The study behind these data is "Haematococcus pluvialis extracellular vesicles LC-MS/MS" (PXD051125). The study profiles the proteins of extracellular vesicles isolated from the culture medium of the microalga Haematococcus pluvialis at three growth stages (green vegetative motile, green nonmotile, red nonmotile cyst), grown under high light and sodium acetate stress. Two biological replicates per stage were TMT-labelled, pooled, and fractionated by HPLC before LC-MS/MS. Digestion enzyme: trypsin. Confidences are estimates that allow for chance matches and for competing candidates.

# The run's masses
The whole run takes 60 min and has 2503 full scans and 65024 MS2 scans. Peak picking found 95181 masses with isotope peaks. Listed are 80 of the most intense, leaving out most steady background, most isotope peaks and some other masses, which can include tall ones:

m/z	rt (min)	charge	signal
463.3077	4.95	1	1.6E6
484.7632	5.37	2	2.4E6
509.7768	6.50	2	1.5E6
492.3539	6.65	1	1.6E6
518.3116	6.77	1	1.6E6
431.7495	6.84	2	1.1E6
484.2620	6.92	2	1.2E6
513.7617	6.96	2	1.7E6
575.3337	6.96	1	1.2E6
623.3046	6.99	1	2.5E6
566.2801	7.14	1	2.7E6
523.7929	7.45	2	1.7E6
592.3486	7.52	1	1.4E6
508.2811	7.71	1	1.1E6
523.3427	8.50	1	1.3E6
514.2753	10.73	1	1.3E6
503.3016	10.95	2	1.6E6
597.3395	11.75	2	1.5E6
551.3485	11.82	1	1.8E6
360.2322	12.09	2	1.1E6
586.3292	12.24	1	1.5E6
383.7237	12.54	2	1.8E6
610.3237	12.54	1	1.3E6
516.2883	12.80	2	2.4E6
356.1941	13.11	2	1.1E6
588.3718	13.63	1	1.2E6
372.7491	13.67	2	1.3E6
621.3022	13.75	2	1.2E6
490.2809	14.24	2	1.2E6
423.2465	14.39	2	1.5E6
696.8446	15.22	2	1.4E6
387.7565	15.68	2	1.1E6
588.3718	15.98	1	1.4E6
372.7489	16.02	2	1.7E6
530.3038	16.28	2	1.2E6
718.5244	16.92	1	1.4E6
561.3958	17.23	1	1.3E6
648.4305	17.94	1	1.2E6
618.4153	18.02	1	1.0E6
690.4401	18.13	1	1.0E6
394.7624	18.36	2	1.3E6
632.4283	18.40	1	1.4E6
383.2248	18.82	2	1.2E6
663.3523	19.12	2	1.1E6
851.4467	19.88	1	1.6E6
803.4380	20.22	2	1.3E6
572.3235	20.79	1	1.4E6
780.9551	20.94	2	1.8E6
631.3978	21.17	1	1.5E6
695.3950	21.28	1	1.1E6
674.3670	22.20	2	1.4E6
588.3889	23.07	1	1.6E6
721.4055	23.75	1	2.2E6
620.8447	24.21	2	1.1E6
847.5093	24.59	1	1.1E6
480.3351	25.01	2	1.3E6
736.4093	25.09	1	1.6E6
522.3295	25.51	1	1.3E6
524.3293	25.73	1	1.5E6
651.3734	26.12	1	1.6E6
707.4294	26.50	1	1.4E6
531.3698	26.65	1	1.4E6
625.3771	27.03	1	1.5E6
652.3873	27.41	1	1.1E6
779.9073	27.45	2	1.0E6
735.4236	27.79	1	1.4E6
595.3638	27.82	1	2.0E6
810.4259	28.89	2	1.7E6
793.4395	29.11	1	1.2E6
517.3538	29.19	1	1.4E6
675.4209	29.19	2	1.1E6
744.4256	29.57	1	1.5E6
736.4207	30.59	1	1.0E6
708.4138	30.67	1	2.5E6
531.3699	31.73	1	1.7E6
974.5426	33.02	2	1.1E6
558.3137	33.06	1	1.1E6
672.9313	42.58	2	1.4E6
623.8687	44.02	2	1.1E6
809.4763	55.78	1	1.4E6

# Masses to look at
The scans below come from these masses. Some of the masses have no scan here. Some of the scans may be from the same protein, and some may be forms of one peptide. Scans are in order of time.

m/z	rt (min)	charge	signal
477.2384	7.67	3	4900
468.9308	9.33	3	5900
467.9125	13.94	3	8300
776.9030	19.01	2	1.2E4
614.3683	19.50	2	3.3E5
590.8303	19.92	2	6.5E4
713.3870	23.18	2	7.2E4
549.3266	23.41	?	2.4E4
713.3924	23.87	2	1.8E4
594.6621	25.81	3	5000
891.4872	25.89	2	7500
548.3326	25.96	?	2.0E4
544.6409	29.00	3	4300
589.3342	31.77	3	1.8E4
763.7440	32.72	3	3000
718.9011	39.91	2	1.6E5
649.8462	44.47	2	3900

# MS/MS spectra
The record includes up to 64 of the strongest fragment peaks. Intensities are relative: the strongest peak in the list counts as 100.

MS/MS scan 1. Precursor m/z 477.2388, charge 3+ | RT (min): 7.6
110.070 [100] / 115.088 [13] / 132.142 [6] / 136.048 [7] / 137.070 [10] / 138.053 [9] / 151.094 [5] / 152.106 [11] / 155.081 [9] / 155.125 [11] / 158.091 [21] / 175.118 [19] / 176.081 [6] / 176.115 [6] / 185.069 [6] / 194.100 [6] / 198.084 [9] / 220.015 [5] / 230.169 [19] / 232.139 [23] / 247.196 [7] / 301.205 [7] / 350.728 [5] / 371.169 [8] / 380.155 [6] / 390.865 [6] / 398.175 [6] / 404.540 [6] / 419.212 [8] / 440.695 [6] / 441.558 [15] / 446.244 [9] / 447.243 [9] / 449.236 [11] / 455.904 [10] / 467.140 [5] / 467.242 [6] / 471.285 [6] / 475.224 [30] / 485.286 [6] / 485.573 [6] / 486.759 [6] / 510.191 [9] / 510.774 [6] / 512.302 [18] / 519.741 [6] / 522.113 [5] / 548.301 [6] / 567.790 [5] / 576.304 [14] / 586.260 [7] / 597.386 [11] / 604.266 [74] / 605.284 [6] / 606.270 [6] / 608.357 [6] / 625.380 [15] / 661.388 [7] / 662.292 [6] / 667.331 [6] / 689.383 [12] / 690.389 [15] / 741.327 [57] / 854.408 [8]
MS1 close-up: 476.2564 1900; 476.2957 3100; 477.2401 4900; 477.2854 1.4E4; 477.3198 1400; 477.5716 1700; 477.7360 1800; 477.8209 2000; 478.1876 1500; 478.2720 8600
Call: [TMT6plex]-AM[Oxidation]QLHEQDGR (0.99)
From: Uncharacterized protein (HaLaN_29927, A0A6A0AE47, Haematococcus lacustris)
Peaks accounted for: 110.070 -> immonium H, 604.266 -> y5, 741.327 -> y6, 475.224 -> y4, 232.139 -> y2, 158.091 -> y1-NH3, 175.118 -> y1, 230.169 -> intact tag, 512.302 -> b3-CH4SO, 625.380 -> b4-CH4SO, 576.304 -> b3, 689.383 -> b4, 455.904 -> precursor-CH4SO^3, 510.191 -> HEQD internal, 854.408 -> y7, 371.169 -> y6^2, 301.205 -> b1, 586.260 -> y5-H2O, 661.388 -> a4, 548.301 -> a3

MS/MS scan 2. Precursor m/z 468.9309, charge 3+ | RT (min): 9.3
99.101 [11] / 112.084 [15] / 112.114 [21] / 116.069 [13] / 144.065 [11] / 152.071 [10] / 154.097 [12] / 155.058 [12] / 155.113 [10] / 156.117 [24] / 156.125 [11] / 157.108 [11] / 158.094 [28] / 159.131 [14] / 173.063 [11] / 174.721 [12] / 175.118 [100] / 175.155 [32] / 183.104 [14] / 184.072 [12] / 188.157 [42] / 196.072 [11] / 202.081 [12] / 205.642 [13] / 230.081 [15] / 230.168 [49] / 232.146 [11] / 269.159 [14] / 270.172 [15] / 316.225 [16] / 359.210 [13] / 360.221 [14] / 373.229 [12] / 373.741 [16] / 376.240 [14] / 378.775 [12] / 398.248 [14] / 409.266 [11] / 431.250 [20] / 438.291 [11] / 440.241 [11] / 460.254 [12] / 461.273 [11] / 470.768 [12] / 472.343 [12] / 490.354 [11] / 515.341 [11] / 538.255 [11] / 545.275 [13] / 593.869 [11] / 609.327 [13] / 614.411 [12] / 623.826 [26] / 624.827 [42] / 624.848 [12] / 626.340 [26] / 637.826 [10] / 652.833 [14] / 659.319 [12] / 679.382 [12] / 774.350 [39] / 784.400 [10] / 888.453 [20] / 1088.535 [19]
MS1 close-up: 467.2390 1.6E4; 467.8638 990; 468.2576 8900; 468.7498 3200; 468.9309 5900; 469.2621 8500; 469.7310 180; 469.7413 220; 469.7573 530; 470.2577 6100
Call: [TMT6plex]-EADNDVK[TMT6plex]R (0.60); else none of these (0.40)
From: Uncharacterized protein (HaLaN_29927, A0A6A0AE47, Haematococcus lacustris), if the peptide is right
Peaks accounted for: 175.118 -> y1, 230.168 -> intact tag, 774.350 -> b5, 158.094 -> y1-NH3, 373.741 -> y4^2, 316.225 -> y3^2, 359.210 -> b1, 545.275 -> b3, 614.411 -> y3-NH3, 659.319 -> b4, 515.341 -> y2-NH3, 157.108 -> y1-H2O

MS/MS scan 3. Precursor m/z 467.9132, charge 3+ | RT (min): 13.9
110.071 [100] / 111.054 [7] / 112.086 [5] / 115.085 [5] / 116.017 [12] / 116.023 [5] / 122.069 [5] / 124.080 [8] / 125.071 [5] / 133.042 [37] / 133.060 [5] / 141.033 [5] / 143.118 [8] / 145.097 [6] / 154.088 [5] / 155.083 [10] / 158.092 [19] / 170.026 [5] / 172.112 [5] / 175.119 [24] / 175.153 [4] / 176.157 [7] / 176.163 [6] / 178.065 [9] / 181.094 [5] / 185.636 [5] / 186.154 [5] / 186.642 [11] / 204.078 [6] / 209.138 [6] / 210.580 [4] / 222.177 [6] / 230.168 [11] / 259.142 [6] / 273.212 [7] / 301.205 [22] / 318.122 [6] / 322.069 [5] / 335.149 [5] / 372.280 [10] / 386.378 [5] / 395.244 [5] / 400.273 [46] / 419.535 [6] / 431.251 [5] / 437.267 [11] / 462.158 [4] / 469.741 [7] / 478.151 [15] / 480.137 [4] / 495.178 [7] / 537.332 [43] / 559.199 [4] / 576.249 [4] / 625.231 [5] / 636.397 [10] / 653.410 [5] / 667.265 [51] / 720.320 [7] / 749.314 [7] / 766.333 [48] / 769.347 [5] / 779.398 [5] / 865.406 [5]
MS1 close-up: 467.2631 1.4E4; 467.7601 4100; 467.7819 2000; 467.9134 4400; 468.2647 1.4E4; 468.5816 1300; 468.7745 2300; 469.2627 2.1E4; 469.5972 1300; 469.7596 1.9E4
Call: [TMT6plex]-AVHVVATC[Carbamidomethyl]C[Carbamidomethyl]R (0.98)
From: A2M domain-containing protein (HaLaN_12268, A0A699Z9Z7, Haematococcus lacustris)
Peaks accounted for: 110.071 -> immonium H, 667.265 -> y5, 766.333 -> y6, 400.273 -> b2, 537.332 -> b3, 133.042 -> immonium C(cam), 175.119 -> y1, 301.205 -> b1, 158.092 -> y1-NH3, 478.151 -> y3-NH3, 230.168 -> intact tag, 636.397 -> b4, 372.280 -> a2, 495.178 -> y3, 749.314 -> y6-NH3, 273.212 -> a1, 318.122 -> y2-NH3, 112.086 -> immonium R-NH3, 335.149 -> y2, 865.406 -> y7

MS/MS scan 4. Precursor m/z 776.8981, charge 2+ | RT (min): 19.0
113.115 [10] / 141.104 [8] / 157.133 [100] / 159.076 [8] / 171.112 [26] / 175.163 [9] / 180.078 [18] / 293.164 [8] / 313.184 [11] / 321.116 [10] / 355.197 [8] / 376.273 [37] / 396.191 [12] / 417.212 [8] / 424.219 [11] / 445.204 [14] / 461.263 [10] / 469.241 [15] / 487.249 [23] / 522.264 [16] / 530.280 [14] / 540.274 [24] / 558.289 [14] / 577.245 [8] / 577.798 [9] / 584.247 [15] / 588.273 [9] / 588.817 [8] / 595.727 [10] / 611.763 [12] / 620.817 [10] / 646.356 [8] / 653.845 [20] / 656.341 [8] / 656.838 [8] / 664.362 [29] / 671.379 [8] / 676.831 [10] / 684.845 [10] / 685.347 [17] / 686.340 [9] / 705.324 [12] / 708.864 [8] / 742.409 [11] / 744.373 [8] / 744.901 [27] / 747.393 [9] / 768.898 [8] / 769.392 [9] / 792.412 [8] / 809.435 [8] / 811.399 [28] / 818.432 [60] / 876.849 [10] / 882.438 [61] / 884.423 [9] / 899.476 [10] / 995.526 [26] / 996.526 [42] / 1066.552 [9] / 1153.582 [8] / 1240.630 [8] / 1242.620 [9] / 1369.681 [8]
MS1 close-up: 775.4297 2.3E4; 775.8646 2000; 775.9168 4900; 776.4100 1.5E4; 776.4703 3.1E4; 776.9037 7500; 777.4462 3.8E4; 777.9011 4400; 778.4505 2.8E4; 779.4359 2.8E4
Call: AIGASSAIAM[Oxidation]QC[Carbamidomethyl]K[TMT6plex] (0.99)
From: Peptidase A1 domain-containing protein (HaLaN_23012, A0A6A0A108, Haematococcus lacustris)
Peaks accounted for: 157.133 -> a2, 882.438 -> y5, 376.273 -> y1, 664.362 -> y3, 811.399 -> y4, 744.901 -> precursor-CH4SO^2, 995.526 -> y6, 171.112 -> IG internal, 540.274 -> b7-H2O, 487.249 -> b6, 469.241 -> b6-H2O, 558.289 -> b7, 742.409 -> b9, 313.184 -> b4, 620.817 -> y9^2, 684.845 -> y11^2, 1066.552 -> y7, 656.838 -> y10^2 isotope, 1240.630 -> y9, 1153.582 -> y8, 588.817 -> y9-CH4SO^2, 646.356 -> y3-H2O, 656.341 -> y10^2, 671.379 -> b8, 159.076 -> AS internal

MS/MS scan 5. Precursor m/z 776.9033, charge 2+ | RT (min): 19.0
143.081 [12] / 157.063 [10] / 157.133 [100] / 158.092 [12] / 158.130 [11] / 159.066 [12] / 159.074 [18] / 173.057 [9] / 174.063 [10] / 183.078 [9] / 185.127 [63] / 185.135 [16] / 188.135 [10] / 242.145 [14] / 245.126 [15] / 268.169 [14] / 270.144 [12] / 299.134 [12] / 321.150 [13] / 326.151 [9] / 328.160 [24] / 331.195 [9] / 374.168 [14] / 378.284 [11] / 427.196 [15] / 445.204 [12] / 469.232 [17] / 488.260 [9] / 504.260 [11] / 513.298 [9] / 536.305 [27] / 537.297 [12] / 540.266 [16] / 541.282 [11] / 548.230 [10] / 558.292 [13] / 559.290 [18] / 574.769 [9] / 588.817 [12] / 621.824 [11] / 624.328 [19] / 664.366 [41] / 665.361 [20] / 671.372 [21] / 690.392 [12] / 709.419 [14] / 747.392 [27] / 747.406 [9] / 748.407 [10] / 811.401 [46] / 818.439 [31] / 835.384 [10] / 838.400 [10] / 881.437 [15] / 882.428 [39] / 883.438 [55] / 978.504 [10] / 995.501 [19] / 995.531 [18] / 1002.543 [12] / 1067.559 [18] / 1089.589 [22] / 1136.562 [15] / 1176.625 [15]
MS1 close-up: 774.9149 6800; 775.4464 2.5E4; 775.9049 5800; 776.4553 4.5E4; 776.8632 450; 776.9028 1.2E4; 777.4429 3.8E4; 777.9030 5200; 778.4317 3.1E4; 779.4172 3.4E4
The same precursor as scan 4 and at about the same time. The peaks in common include that scan's b7, b8, y3, y4, y5 and y6.
Call: AIGASSAIAM[Oxidation]QC[Carbamidomethyl]K[TMT6plex] (0.99)
From: Peptidase A1 domain-containing protein (HaLaN_23012, A0A6A0A108, Haematococcus lacustris)
Peaks accounted for: 157.133 -> a2, 185.127 -> b2, 811.401 -> y4, 664.366 -> y3, 882.428 -> y5, 818.439 -> y5-CH4SO, 536.305 -> y2, 1089.589 -> y8-CH4SO, 671.372 -> b8, 995.531 -> y6, 469.232 -> b6-H2O, 1136.562 -> y8-NH3, 1176.625 -> y9-CH4SO, 558.292 -> b7, 978.504 -> y6-NH3, 747.406 -> y4-CH4SO

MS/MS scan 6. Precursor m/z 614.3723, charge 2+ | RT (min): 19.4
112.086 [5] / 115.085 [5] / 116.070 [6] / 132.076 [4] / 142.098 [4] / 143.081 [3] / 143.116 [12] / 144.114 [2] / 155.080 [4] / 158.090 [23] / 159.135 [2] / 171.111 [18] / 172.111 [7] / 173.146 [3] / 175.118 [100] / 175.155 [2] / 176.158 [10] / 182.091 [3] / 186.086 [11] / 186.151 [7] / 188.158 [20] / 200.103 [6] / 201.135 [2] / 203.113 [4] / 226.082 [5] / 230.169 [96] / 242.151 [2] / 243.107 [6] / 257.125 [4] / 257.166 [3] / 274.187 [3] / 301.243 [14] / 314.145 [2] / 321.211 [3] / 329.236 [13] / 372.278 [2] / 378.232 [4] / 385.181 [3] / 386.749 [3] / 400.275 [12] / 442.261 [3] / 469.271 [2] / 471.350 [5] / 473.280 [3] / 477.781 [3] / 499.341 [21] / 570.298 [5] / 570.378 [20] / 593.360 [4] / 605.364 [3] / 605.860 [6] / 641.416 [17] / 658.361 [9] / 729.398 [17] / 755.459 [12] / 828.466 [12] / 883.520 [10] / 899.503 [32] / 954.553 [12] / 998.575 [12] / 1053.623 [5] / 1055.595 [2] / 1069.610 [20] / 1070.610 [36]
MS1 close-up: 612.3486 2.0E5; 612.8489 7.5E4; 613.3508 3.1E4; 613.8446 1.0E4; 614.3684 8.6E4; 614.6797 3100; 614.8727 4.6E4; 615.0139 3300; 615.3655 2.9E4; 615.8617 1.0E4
Call: [TMT6plex]-VAVAANQAVR (0.99)
From: A2M domain-containing protein (HaLaN_12268, A0A699Z9Z7, Haematococcus lacustris)
Peaks accounted for: 175.118 -> y1, 230.169 -> intact tag, 899.503 -> y9, 158.090 -> y1-NH3, 499.341 -> b3, 570.378 -> b4, 171.111 -> AV internal, 641.416 -> b5, 729.398 -> y7, 301.243 -> a1, 329.236 -> b1, 400.275 -> b2, 954.553 -> b8, 143.116 -> AV-CO internal, 755.459 -> b6, 828.466 -> y8, 186.086 -> AN internal, 883.520 -> b7, 658.361 -> y6, 243.107 -> NQ internal, 605.860 -> precursor-NH3^2, 200.103 -> QA internal, 471.350 -> a3, 1053.623 -> b9, 115.085 -> AA-CO internal, 112.086 -> immonium R-NH3, 570.298 -> y5-NH3, 257.125 -> AAN internal, 605.364 -> precursor-H2O^2, 143.081 -> AA internal, 473.280 -> y4, 385.181 -> AANQ internal, 274.187 -> y2, 242.151 -> AVA internal, 372.278 -> a2, 314.145 -> ANQ internal

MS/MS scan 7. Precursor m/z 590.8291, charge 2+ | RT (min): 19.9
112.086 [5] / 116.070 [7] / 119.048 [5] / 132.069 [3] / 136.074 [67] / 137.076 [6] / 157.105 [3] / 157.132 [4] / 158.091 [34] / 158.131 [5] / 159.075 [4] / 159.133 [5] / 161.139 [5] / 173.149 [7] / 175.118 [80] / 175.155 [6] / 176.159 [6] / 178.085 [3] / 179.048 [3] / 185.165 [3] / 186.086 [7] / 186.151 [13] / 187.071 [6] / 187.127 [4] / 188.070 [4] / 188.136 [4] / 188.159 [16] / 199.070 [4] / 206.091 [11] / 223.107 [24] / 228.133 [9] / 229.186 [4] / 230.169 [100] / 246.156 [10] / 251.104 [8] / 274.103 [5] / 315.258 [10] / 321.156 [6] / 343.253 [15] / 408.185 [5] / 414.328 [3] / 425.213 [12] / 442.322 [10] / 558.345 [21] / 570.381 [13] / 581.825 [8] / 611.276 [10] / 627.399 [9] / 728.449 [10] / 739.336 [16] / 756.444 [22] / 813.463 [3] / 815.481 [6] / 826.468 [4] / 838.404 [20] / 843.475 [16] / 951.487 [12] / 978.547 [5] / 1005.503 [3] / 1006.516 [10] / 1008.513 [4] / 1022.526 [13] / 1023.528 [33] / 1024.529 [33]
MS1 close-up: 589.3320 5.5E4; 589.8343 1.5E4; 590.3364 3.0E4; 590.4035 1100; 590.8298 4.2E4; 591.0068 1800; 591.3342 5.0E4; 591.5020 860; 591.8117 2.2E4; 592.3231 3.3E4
Call: [TMT6plex]-LVQGESYR (0.99)
From: A2M domain-containing protein (HaLaN_12268, A0A699Z9Z7, Haematococcus lacustris)
Peaks accounted for: 230.169 -> intact tag, 175.118 -> y1, 136.074 -> immonium Y, 158.091 -> y1-NH3, 223.107 -> SY-CO internal, 756.444 -> b5, 838.404 -> y7, 843.475 -> b6, 739.336 -> y6, 343.253 -> b1, 570.381 -> b3, 425.213 -> y3, 315.258 -> a1, 728.449 -> a5, 442.322 -> b2, 611.276 -> y5, 627.399 -> b4, 228.133 -> VQ internal, 581.825 -> precursor-H2O^2, 251.104 -> SY internal, 186.086 -> QG internal, 321.156 -> y2-NH3, 137.076 -> immonium Y isotope, 187.071 -> GE internal, 815.481 -> a6, 274.103 -> GES internal, 112.086 -> immonium R-NH3, 408.185 -> y3-NH3, 159.075 -> GE-CO internal, 414.328 -> a2

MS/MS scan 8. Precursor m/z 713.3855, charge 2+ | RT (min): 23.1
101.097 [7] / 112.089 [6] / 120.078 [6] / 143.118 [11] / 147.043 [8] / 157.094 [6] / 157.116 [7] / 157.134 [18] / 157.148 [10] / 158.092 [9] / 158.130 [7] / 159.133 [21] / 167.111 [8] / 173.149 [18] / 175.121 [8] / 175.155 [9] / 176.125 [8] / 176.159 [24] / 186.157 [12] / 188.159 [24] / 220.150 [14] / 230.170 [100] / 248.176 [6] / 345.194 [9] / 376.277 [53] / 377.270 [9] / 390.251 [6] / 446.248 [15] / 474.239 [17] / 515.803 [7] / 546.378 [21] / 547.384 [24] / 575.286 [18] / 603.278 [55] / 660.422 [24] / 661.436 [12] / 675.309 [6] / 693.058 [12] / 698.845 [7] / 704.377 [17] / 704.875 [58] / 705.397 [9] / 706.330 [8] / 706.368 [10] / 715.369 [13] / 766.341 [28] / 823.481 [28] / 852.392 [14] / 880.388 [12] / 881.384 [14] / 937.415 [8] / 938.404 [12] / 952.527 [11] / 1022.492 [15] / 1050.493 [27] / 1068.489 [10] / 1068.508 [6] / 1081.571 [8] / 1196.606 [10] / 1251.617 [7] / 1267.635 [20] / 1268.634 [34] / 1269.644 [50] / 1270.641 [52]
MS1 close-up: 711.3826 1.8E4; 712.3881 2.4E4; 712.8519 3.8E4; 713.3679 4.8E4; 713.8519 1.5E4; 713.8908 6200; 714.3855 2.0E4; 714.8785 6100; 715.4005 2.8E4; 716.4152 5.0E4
Call: [TMT6plex]-DEEYNGLK[TMT6plex] (0.99)
From: Spindle assembly abnormal 6-like protein (HaLaN_18829, A0A699ZPD9, Haematococcus lacustris)
Peaks accounted for: 230.170 -> intact tag, 704.875 -> precursor-NH3^2, 603.278 -> b3, 376.277 -> y1, 823.481 -> y5, 766.341 -> b4, 1050.493 -> b7, 660.422 -> y4, 546.378 -> y3, 575.286 -> a3, 704.377 -> precursor-H2O^2, 474.239 -> b2, 1022.492 -> a7, 446.248 -> a2, 852.392 -> a5, 881.384 -> b5 isotope, 880.388 -> b5, 952.527 -> y6, 345.194 -> b1, 1081.571 -> y7, 937.415 -> b6

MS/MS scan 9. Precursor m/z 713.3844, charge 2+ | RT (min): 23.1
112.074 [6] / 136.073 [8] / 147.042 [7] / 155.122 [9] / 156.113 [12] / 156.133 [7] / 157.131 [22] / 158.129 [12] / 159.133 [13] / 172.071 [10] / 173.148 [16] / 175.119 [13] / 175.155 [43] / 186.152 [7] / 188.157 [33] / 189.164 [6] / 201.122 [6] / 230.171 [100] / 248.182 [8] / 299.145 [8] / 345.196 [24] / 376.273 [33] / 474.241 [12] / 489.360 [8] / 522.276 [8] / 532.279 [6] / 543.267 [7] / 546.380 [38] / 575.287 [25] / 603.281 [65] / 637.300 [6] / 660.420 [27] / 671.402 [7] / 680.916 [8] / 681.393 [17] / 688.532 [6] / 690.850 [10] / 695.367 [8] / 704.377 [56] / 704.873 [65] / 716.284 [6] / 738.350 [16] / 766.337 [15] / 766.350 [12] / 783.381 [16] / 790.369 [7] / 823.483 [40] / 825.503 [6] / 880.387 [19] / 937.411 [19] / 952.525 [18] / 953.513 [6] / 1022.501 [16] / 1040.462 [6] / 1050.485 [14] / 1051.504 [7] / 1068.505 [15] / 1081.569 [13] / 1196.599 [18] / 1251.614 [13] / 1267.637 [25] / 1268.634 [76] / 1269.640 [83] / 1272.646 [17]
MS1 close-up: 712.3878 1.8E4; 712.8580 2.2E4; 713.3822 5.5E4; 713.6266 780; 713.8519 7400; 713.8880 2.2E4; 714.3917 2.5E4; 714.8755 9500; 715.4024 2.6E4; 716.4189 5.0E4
The same precursor as scan 8 and at about the same time. Recurring here: scan 8's b6, b7, y1, y3, y4, y5, y6 and y7.
Call: [TMT6plex]-DEEYNGLK[TMT6plex] (0.99)
From: Spindle assembly abnormal 6-like protein (HaLaN_18829, A0A699ZPD9, Haematococcus lacustris)
Peaks accounted for: 230.171 -> intact tag, 603.281 -> b3, 704.873 -> precursor-NH3^2, 704.377 -> precursor-H2O^2, 823.483 -> y5, 546.380 -> y3, 376.273 -> y1, 660.420 -> y4, 575.287 -> a3, 345.196 -> b1, 937.411 -> b6, 880.387 -> b5, 952.525 -> y6, 738.350 -> a4, 1022.501 -> a7, 1050.485 -> b7, 1081.569 -> y7, 766.350 -> b4, 474.241 -> b2, 489.360 -> y2, 136.073 -> immonium Y, 532.279 -> y7-H2O^2

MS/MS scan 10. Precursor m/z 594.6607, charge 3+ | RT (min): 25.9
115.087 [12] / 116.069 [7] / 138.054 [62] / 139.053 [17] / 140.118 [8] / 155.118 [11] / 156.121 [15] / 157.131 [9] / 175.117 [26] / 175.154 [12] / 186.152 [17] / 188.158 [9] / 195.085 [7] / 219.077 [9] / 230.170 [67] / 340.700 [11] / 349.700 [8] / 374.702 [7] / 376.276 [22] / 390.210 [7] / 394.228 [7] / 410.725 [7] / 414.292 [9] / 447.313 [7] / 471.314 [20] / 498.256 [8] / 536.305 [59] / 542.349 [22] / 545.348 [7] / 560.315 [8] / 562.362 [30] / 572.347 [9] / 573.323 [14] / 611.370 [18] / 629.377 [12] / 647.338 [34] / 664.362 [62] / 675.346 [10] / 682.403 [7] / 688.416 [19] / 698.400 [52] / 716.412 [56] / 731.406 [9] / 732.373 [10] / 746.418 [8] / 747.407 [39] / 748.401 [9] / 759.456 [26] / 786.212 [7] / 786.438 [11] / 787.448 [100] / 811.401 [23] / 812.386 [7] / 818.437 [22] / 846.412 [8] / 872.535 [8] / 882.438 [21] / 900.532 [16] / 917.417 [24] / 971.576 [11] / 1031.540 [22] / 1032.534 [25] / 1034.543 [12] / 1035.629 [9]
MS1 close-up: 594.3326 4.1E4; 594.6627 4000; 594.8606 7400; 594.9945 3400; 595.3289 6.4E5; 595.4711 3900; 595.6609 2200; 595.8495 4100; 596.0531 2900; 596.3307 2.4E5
Against scan 5, the neutral mass is about 229.17 Da heavier. The peaks in common include that scan's y2, y3, y4 and y5. Shifted by that mass: that scan's b2 to 414.292, b7 to 787.448, b8 to 900.532.
Call: [TMT6plex]-AIGASSAIAM[Oxidation]QC[Carbamidomethyl]K[TMT6plex] (0.99)
From: Peptidase A1 domain-containing protein (HaLaN_23012, A0A6A0A108, Haematococcus lacustris)
Peaks accounted for: 787.448 -> b7, 230.170 -> intact tag, 664.362 -> y3, 536.305 -> y2, 716.412 -> b6, 698.400 -> b6-H2O, 647.338 -> y3-NH3, 759.456 -> a7, 811.401 -> y4, 818.437 -> y5-CH4SO, 542.349 -> b4, 376.276 -> y1, 882.438 -> y5, 471.314 -> b3, 688.416 -> a6, 611.370 -> b5-H2O, 900.532 -> b8, 573.323 -> precursor-CH4SO^3, 629.377 -> b5, 971.576 -> b9, 732.373 -> y12-H2O^2, 414.292 -> b2, 219.077 -> AM[Oxidation] internal, 498.256 -> y6^2, 872.535 -> a8

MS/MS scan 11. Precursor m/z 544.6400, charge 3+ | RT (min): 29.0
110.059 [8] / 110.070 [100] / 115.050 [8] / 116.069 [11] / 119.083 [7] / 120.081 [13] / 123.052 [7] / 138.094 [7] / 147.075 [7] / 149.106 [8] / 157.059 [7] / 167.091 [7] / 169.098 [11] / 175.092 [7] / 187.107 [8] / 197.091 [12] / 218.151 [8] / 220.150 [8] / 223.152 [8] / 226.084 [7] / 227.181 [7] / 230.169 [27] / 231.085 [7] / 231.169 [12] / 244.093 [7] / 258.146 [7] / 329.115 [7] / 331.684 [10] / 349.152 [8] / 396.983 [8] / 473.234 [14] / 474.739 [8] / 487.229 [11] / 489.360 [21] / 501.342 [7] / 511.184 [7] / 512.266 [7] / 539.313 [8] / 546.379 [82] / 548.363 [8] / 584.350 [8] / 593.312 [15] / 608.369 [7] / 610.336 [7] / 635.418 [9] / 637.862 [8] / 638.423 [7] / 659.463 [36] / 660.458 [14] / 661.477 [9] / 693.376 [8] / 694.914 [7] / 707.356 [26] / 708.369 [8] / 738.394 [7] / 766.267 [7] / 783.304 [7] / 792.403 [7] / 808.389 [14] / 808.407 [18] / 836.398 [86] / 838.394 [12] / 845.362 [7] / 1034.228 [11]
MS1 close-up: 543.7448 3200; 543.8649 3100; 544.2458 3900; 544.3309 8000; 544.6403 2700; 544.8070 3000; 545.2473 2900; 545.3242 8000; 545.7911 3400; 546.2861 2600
Call: [TMT6plex]-EFSNEHLGLK[TMT6plex] (0.80); else none of these (0.20)
From: Thioredoxin domain-containing protein (HaLaN_26320, A0A6A0A5Y7, Haematococcus lacustris), if the peptide is right
Peaks accounted for: 110.070 -> immonium H, 836.398 -> b5, 546.379 -> y3, 659.463 -> y4, 230.169 -> intact tag, 707.356 -> b4, 489.360 -> y2, 808.407 -> a5, 593.312 -> b3, 120.081 -> immonium F, 487.229 -> b6^2, 349.152 -> FSN internal, 244.093 -> NE internal, 226.084 -> NE-H2O internal

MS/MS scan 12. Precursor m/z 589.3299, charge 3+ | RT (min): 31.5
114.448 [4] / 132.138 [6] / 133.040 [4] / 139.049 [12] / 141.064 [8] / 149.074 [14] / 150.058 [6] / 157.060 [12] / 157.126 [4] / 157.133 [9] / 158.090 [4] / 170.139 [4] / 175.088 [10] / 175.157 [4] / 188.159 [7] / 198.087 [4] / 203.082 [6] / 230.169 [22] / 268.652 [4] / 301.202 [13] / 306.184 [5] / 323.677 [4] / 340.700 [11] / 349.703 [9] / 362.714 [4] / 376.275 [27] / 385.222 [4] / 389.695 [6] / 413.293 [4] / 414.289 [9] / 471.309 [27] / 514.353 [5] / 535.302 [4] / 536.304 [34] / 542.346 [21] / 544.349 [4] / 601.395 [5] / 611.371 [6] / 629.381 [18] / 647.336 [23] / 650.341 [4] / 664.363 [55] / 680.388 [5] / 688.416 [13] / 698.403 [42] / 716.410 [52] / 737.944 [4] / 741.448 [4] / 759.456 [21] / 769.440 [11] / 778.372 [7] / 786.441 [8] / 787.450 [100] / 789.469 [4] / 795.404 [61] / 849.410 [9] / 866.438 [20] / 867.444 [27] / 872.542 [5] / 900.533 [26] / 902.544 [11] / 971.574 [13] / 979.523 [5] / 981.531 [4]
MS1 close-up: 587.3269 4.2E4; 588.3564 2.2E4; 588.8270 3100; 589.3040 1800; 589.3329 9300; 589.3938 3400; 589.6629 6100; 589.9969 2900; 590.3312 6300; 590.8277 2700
Compared with scan 10, this peptide measures about 15.99 Da lighter. Shared peaks include that scan's b5, b6, b7, b8, b9, y1, y2 and y3. Shifted by that mass: scan 10's y4 to 795.404, y5 to 866.438.
Call: [TMT6plex]-AIGASSAIAMQC[Carbamidomethyl]K[TMT6plex] (0.99)
From: Peptidase A1 domain-containing protein (HaLaN_23012, A0A6A0A108, Haematococcus lacustris)
Peaks accounted for: 787.450 -> b7, 795.404 -> y4, 664.363 -> y3, 716.410 -> b6, 698.403 -> b6-H2O, 536.304 -> y2, 471.309 -> b3, 376.275 -> y1, 900.533 -> b8, 647.336 -> y3-NH3, 230.169 -> intact tag, 759.456 -> a7, 542.346 -> b4, 866.438 -> y5, 629.381 -> b5, 971.574 -> b9, 688.416 -> a6, 769.440 -> b7-H2O, 175.088 -> AM-CO internal, 849.410 -> y5-NH3, 414.289 -> b2, 778.372 -> y4-NH3, 203.082 -> AM internal, 611.371 -> b5-H2O, 389.695 -> y4-NH3^2, 979.523 -> y6, 872.542 -> a8, 514.353 -> a4, 268.652 -> y2^2

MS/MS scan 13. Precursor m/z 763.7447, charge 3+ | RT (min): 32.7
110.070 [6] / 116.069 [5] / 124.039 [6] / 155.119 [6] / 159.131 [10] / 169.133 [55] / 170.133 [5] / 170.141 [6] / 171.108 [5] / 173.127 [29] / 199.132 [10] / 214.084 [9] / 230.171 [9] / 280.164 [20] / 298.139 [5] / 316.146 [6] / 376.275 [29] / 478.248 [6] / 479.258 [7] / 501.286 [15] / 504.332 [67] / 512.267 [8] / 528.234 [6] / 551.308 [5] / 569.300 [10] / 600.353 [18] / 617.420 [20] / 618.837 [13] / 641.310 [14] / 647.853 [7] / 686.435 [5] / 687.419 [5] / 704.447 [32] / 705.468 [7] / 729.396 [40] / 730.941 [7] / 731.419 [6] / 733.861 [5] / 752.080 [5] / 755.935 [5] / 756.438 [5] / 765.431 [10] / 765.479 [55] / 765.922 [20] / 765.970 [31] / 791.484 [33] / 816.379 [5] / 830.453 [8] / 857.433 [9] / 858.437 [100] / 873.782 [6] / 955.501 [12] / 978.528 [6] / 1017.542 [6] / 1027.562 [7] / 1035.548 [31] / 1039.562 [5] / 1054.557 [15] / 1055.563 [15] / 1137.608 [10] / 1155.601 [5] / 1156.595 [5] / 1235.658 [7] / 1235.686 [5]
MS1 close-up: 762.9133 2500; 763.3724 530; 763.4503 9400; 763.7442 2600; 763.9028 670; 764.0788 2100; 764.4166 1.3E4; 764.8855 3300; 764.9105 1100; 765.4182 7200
Call: [TMT6plex]-EAAVEEPVTVDESSIQK[TMT6plex] (0.99)
From: Uncharacterized protein (HaLaN_26827, A0A6A0A702, Haematococcus lacustris)
Peaks accounted for: 858.437 -> b6, 504.332 -> y2, 729.396 -> b5, 791.484 -> y5, 704.447 -> y4, 1035.548 -> y7, 376.275 -> y1, 617.420 -> y3, 600.353 -> b4, 501.286 -> b3, 1055.563 -> b8 isotope, 1054.557 -> b8, 641.310 -> PVTVDE internal, 955.501 -> b7, 1137.608 -> b9-H2O, 230.171 -> intact tag, 512.267 -> PVTVD internal, 1235.658 -> y9, 1017.542 -> y7-H2O, 687.419 -> y4-NH3, 1155.601 -> b9, 1156.595 -> b9 isotope, 686.435 -> y4-H2O

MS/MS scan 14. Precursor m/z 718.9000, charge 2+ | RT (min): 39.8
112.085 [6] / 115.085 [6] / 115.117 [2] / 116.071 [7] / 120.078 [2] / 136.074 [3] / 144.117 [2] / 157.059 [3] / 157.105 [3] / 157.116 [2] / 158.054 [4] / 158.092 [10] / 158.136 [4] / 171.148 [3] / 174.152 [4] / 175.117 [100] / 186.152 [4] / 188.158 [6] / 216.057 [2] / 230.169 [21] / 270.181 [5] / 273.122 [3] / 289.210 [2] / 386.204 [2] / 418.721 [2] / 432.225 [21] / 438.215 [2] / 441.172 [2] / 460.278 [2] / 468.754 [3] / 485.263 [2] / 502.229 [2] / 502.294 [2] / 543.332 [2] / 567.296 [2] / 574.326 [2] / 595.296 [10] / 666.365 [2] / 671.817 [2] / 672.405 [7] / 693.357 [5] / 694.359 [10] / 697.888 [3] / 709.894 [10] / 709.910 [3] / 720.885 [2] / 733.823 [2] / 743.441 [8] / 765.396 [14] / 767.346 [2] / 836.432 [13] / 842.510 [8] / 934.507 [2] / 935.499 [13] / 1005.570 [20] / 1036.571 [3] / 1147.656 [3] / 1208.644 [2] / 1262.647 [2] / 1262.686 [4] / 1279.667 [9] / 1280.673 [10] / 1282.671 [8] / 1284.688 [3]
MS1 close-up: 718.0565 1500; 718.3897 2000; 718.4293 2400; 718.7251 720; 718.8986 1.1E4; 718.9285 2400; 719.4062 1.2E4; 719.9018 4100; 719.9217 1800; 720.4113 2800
Call: [TMT6plex]-SDYVAAVVLDR (0.99)
From: A2M domain-containing protein (HaLaN_12268, A0A699Z9Z7, Haematococcus lacustris)
Peaks accounted for: 175.117 -> y1, 230.169 -> intact tag, 432.225 -> b2, 1005.570 -> y9, 765.396 -> b5, 836.432 -> b6, 935.499 -> b7, 158.092 -> y1-NH3, 595.296 -> b3, 709.894 -> precursor-H2O^2, 694.359 -> b4, 842.510 -> y8, 743.441 -> y7, 672.405 -> y6, 112.085 -> immonium R-NH3, 270.181 -> AVV internal, 1262.686 -> b10, 136.074 -> immonium Y, 273.122 -> y2-NH3, 1147.656 -> b9, 386.204 -> y3-NH3, 567.296 -> a3, 485.263 -> y4-NH3, 666.365 -> a4, 289.210 -> a1, 502.294 -> y4

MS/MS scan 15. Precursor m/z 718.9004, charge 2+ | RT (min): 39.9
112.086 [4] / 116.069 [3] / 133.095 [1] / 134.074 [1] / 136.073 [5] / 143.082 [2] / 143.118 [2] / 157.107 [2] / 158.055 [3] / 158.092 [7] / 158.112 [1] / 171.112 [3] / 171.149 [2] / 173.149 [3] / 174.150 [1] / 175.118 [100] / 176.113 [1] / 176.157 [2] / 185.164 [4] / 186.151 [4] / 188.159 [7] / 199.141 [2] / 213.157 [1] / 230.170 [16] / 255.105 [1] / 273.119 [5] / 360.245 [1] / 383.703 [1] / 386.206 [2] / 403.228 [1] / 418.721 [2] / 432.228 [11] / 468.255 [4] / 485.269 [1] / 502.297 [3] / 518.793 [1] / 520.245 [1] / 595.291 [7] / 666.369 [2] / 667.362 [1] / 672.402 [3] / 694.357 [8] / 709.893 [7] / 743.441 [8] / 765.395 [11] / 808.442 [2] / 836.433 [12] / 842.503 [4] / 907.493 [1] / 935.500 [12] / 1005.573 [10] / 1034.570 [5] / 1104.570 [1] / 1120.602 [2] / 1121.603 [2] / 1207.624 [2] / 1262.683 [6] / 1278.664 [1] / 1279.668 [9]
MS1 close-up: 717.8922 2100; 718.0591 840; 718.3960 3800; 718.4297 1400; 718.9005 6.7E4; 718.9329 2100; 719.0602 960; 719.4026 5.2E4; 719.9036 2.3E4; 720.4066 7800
Same precursor as scan 14 and at about the same time. The peaks in common include scan 14's b7, b10, y1, y4, y6, y7, y8 and y9.
Call: [TMT6plex]-SDYVAAVVLDR (0.99)
From: A2M domain-containing protein (HaLaN_12268, A0A699Z9Z7, Haematococcus lacustris)
Peaks accounted for: 175.118 -> y1, 230.170 -> intact tag, 836.433 -> b6, 935.500 -> b7, 432.228 -> b2, 765.395 -> b5, 1005.573 -> y9, 743.441 -> y7, 694.357 -> b4, 158.092 -> y1-NH3, 595.291 -> b3, 709.893 -> precursor-H2O^2, 1262.683 -> b10, 136.073 -> immonium Y, 273.119 -> y2-NH3, 1034.570 -> b8, 842.503 -> y8, 112.086 -> immonium R-NH3, 185.164 -> VL-CO internal, 672.402 -> y6, 171.112 -> VA internal, 502.297 -> y4, 143.082 -> AA internal, 143.118 -> VA-CO internal, 1121.603 -> y10 isotope, 1120.602 -> y10, 386.206 -> y3-NH3, 808.442 -> a6, 157.107 -> y1-H2O, 403.228 -> y3, 213.157 -> VL internal, 485.269 -> y4-NH3

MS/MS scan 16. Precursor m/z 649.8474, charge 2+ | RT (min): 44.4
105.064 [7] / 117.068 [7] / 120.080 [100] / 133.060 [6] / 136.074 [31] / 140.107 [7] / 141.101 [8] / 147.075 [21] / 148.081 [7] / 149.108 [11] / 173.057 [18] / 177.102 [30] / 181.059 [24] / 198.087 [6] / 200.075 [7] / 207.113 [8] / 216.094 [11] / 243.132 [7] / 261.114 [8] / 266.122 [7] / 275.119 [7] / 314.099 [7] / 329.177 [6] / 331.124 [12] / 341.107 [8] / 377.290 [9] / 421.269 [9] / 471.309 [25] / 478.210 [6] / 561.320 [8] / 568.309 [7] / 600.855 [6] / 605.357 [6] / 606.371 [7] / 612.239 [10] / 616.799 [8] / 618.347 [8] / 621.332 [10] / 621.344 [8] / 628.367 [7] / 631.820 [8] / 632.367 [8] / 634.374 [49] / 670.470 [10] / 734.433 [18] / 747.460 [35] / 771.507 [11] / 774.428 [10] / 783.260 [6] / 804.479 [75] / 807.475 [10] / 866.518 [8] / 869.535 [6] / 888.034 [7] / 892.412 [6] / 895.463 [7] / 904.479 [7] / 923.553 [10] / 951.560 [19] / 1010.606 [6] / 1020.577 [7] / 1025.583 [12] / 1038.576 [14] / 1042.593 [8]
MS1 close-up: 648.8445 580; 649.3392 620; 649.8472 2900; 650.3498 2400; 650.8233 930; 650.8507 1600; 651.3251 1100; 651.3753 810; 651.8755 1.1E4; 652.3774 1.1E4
Call: [TMT6plex]-LQYIGFSQN (0.99)
From: GIY-YIG domain-containing protein (HaLaN_21633, A0A699ZMN4, Haematococcus lacustris)
Peaks accounted for: 120.080 -> immonium F, 804.479 -> b5, 634.374 -> b3, 747.460 -> b4, 136.074 -> immonium Y, 471.309 -> b2, 951.560 -> b6, 1038.576 -> b7, 331.124 -> y3-NH3, 923.553 -> a6, 261.114 -> y2, 1020.577 -> b7-H2O, 606.371 -> a3, 133.060 -> y1

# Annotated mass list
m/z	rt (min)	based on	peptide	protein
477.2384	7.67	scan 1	[TMT6plex]-AM[Oxidation]QLHEQDGR	Uncharacterized protein (A0A6A0AE47)
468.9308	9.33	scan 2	[TMT6plex]-EADNDVK[TMT6plex]R (uncertain)	Uncharacterized protein (A0A6A0AE47), if the peptide is right
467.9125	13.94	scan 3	[TMT6plex]-AVHVVATC[Carbamidomethyl]C[Carbamidomethyl]R	A2M domain-containing protein (A0A699Z9Z7)
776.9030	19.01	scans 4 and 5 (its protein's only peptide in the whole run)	AIGASSAIAM[Oxidation]QC[Carbamidomethyl]K[TMT6plex]	Peptidase A1 domain-containing protein (A0A6A0A108) (rests on one peptide)
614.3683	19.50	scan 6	[TMT6plex]-VAVAANQAVR	A2M domain-containing protein (A0A699Z9Z7)
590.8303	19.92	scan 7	[TMT6plex]-LVQGESYR	A2M domain-containing protein (A0A699Z9Z7)
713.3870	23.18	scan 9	[TMT6plex]-DEEYNGLK[TMT6plex]	Spindle assembly abnormal 6-like protein (A0A699ZPD9)
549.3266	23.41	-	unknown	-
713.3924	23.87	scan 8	[TMT6plex]-DEEYNGLK[TMT6plex]	Spindle assembly abnormal 6-like protein (A0A699ZPD9)
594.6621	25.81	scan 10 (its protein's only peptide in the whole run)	[TMT6plex]-AIGASSAIAM[Oxidation]QC[Carbamidomethyl]K[TMT6plex]	Peptidase A1 domain-containing protein (A0A6A0A108) (rests on one peptide)
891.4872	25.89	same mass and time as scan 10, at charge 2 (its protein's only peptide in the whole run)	[TMT6plex]-AIGASSAIAM[Oxidation]QC[Carbamidomethyl]K[TMT6plex]	Peptidase A1 domain-containing protein (A0A6A0A108) (rests on one peptide)
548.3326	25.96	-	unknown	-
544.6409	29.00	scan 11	[TMT6plex]-EFSNEHLGLK[TMT6plex] (uncertain)	Thioredoxin domain-containing protein (A0A6A0A5Y7), if the peptide is right
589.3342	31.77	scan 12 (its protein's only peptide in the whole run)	[TMT6plex]-AIGASSAIAMQC[Carbamidomethyl]K[TMT6plex]	Peptidase A1 domain-containing protein (A0A6A0A108) (rests on one peptide)
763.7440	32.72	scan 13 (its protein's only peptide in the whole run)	[TMT6plex]-EAAVEEPVTVDESSIQK[TMT6plex]	Uncharacterized protein (A0A6A0A702) (rests on one peptide)
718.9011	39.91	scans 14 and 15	[TMT6plex]-SDYVAAVVLDR	A2M domain-containing protein (A0A699Z9Z7)
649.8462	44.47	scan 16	[TMT6plex]-LQYIGFSQN	GIY-YIG domain-containing protein (A0A699ZMN4)

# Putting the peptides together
- Scans 3, 6, 7, 14 and 15: 4 peptides of A2M domain-containing protein (HaLaN_12268, A0A699Z9Z7, Haematococcus lacustris). These scans cover residues 348-357, 404-411, 478-487 and 587-597 of its 718 residues.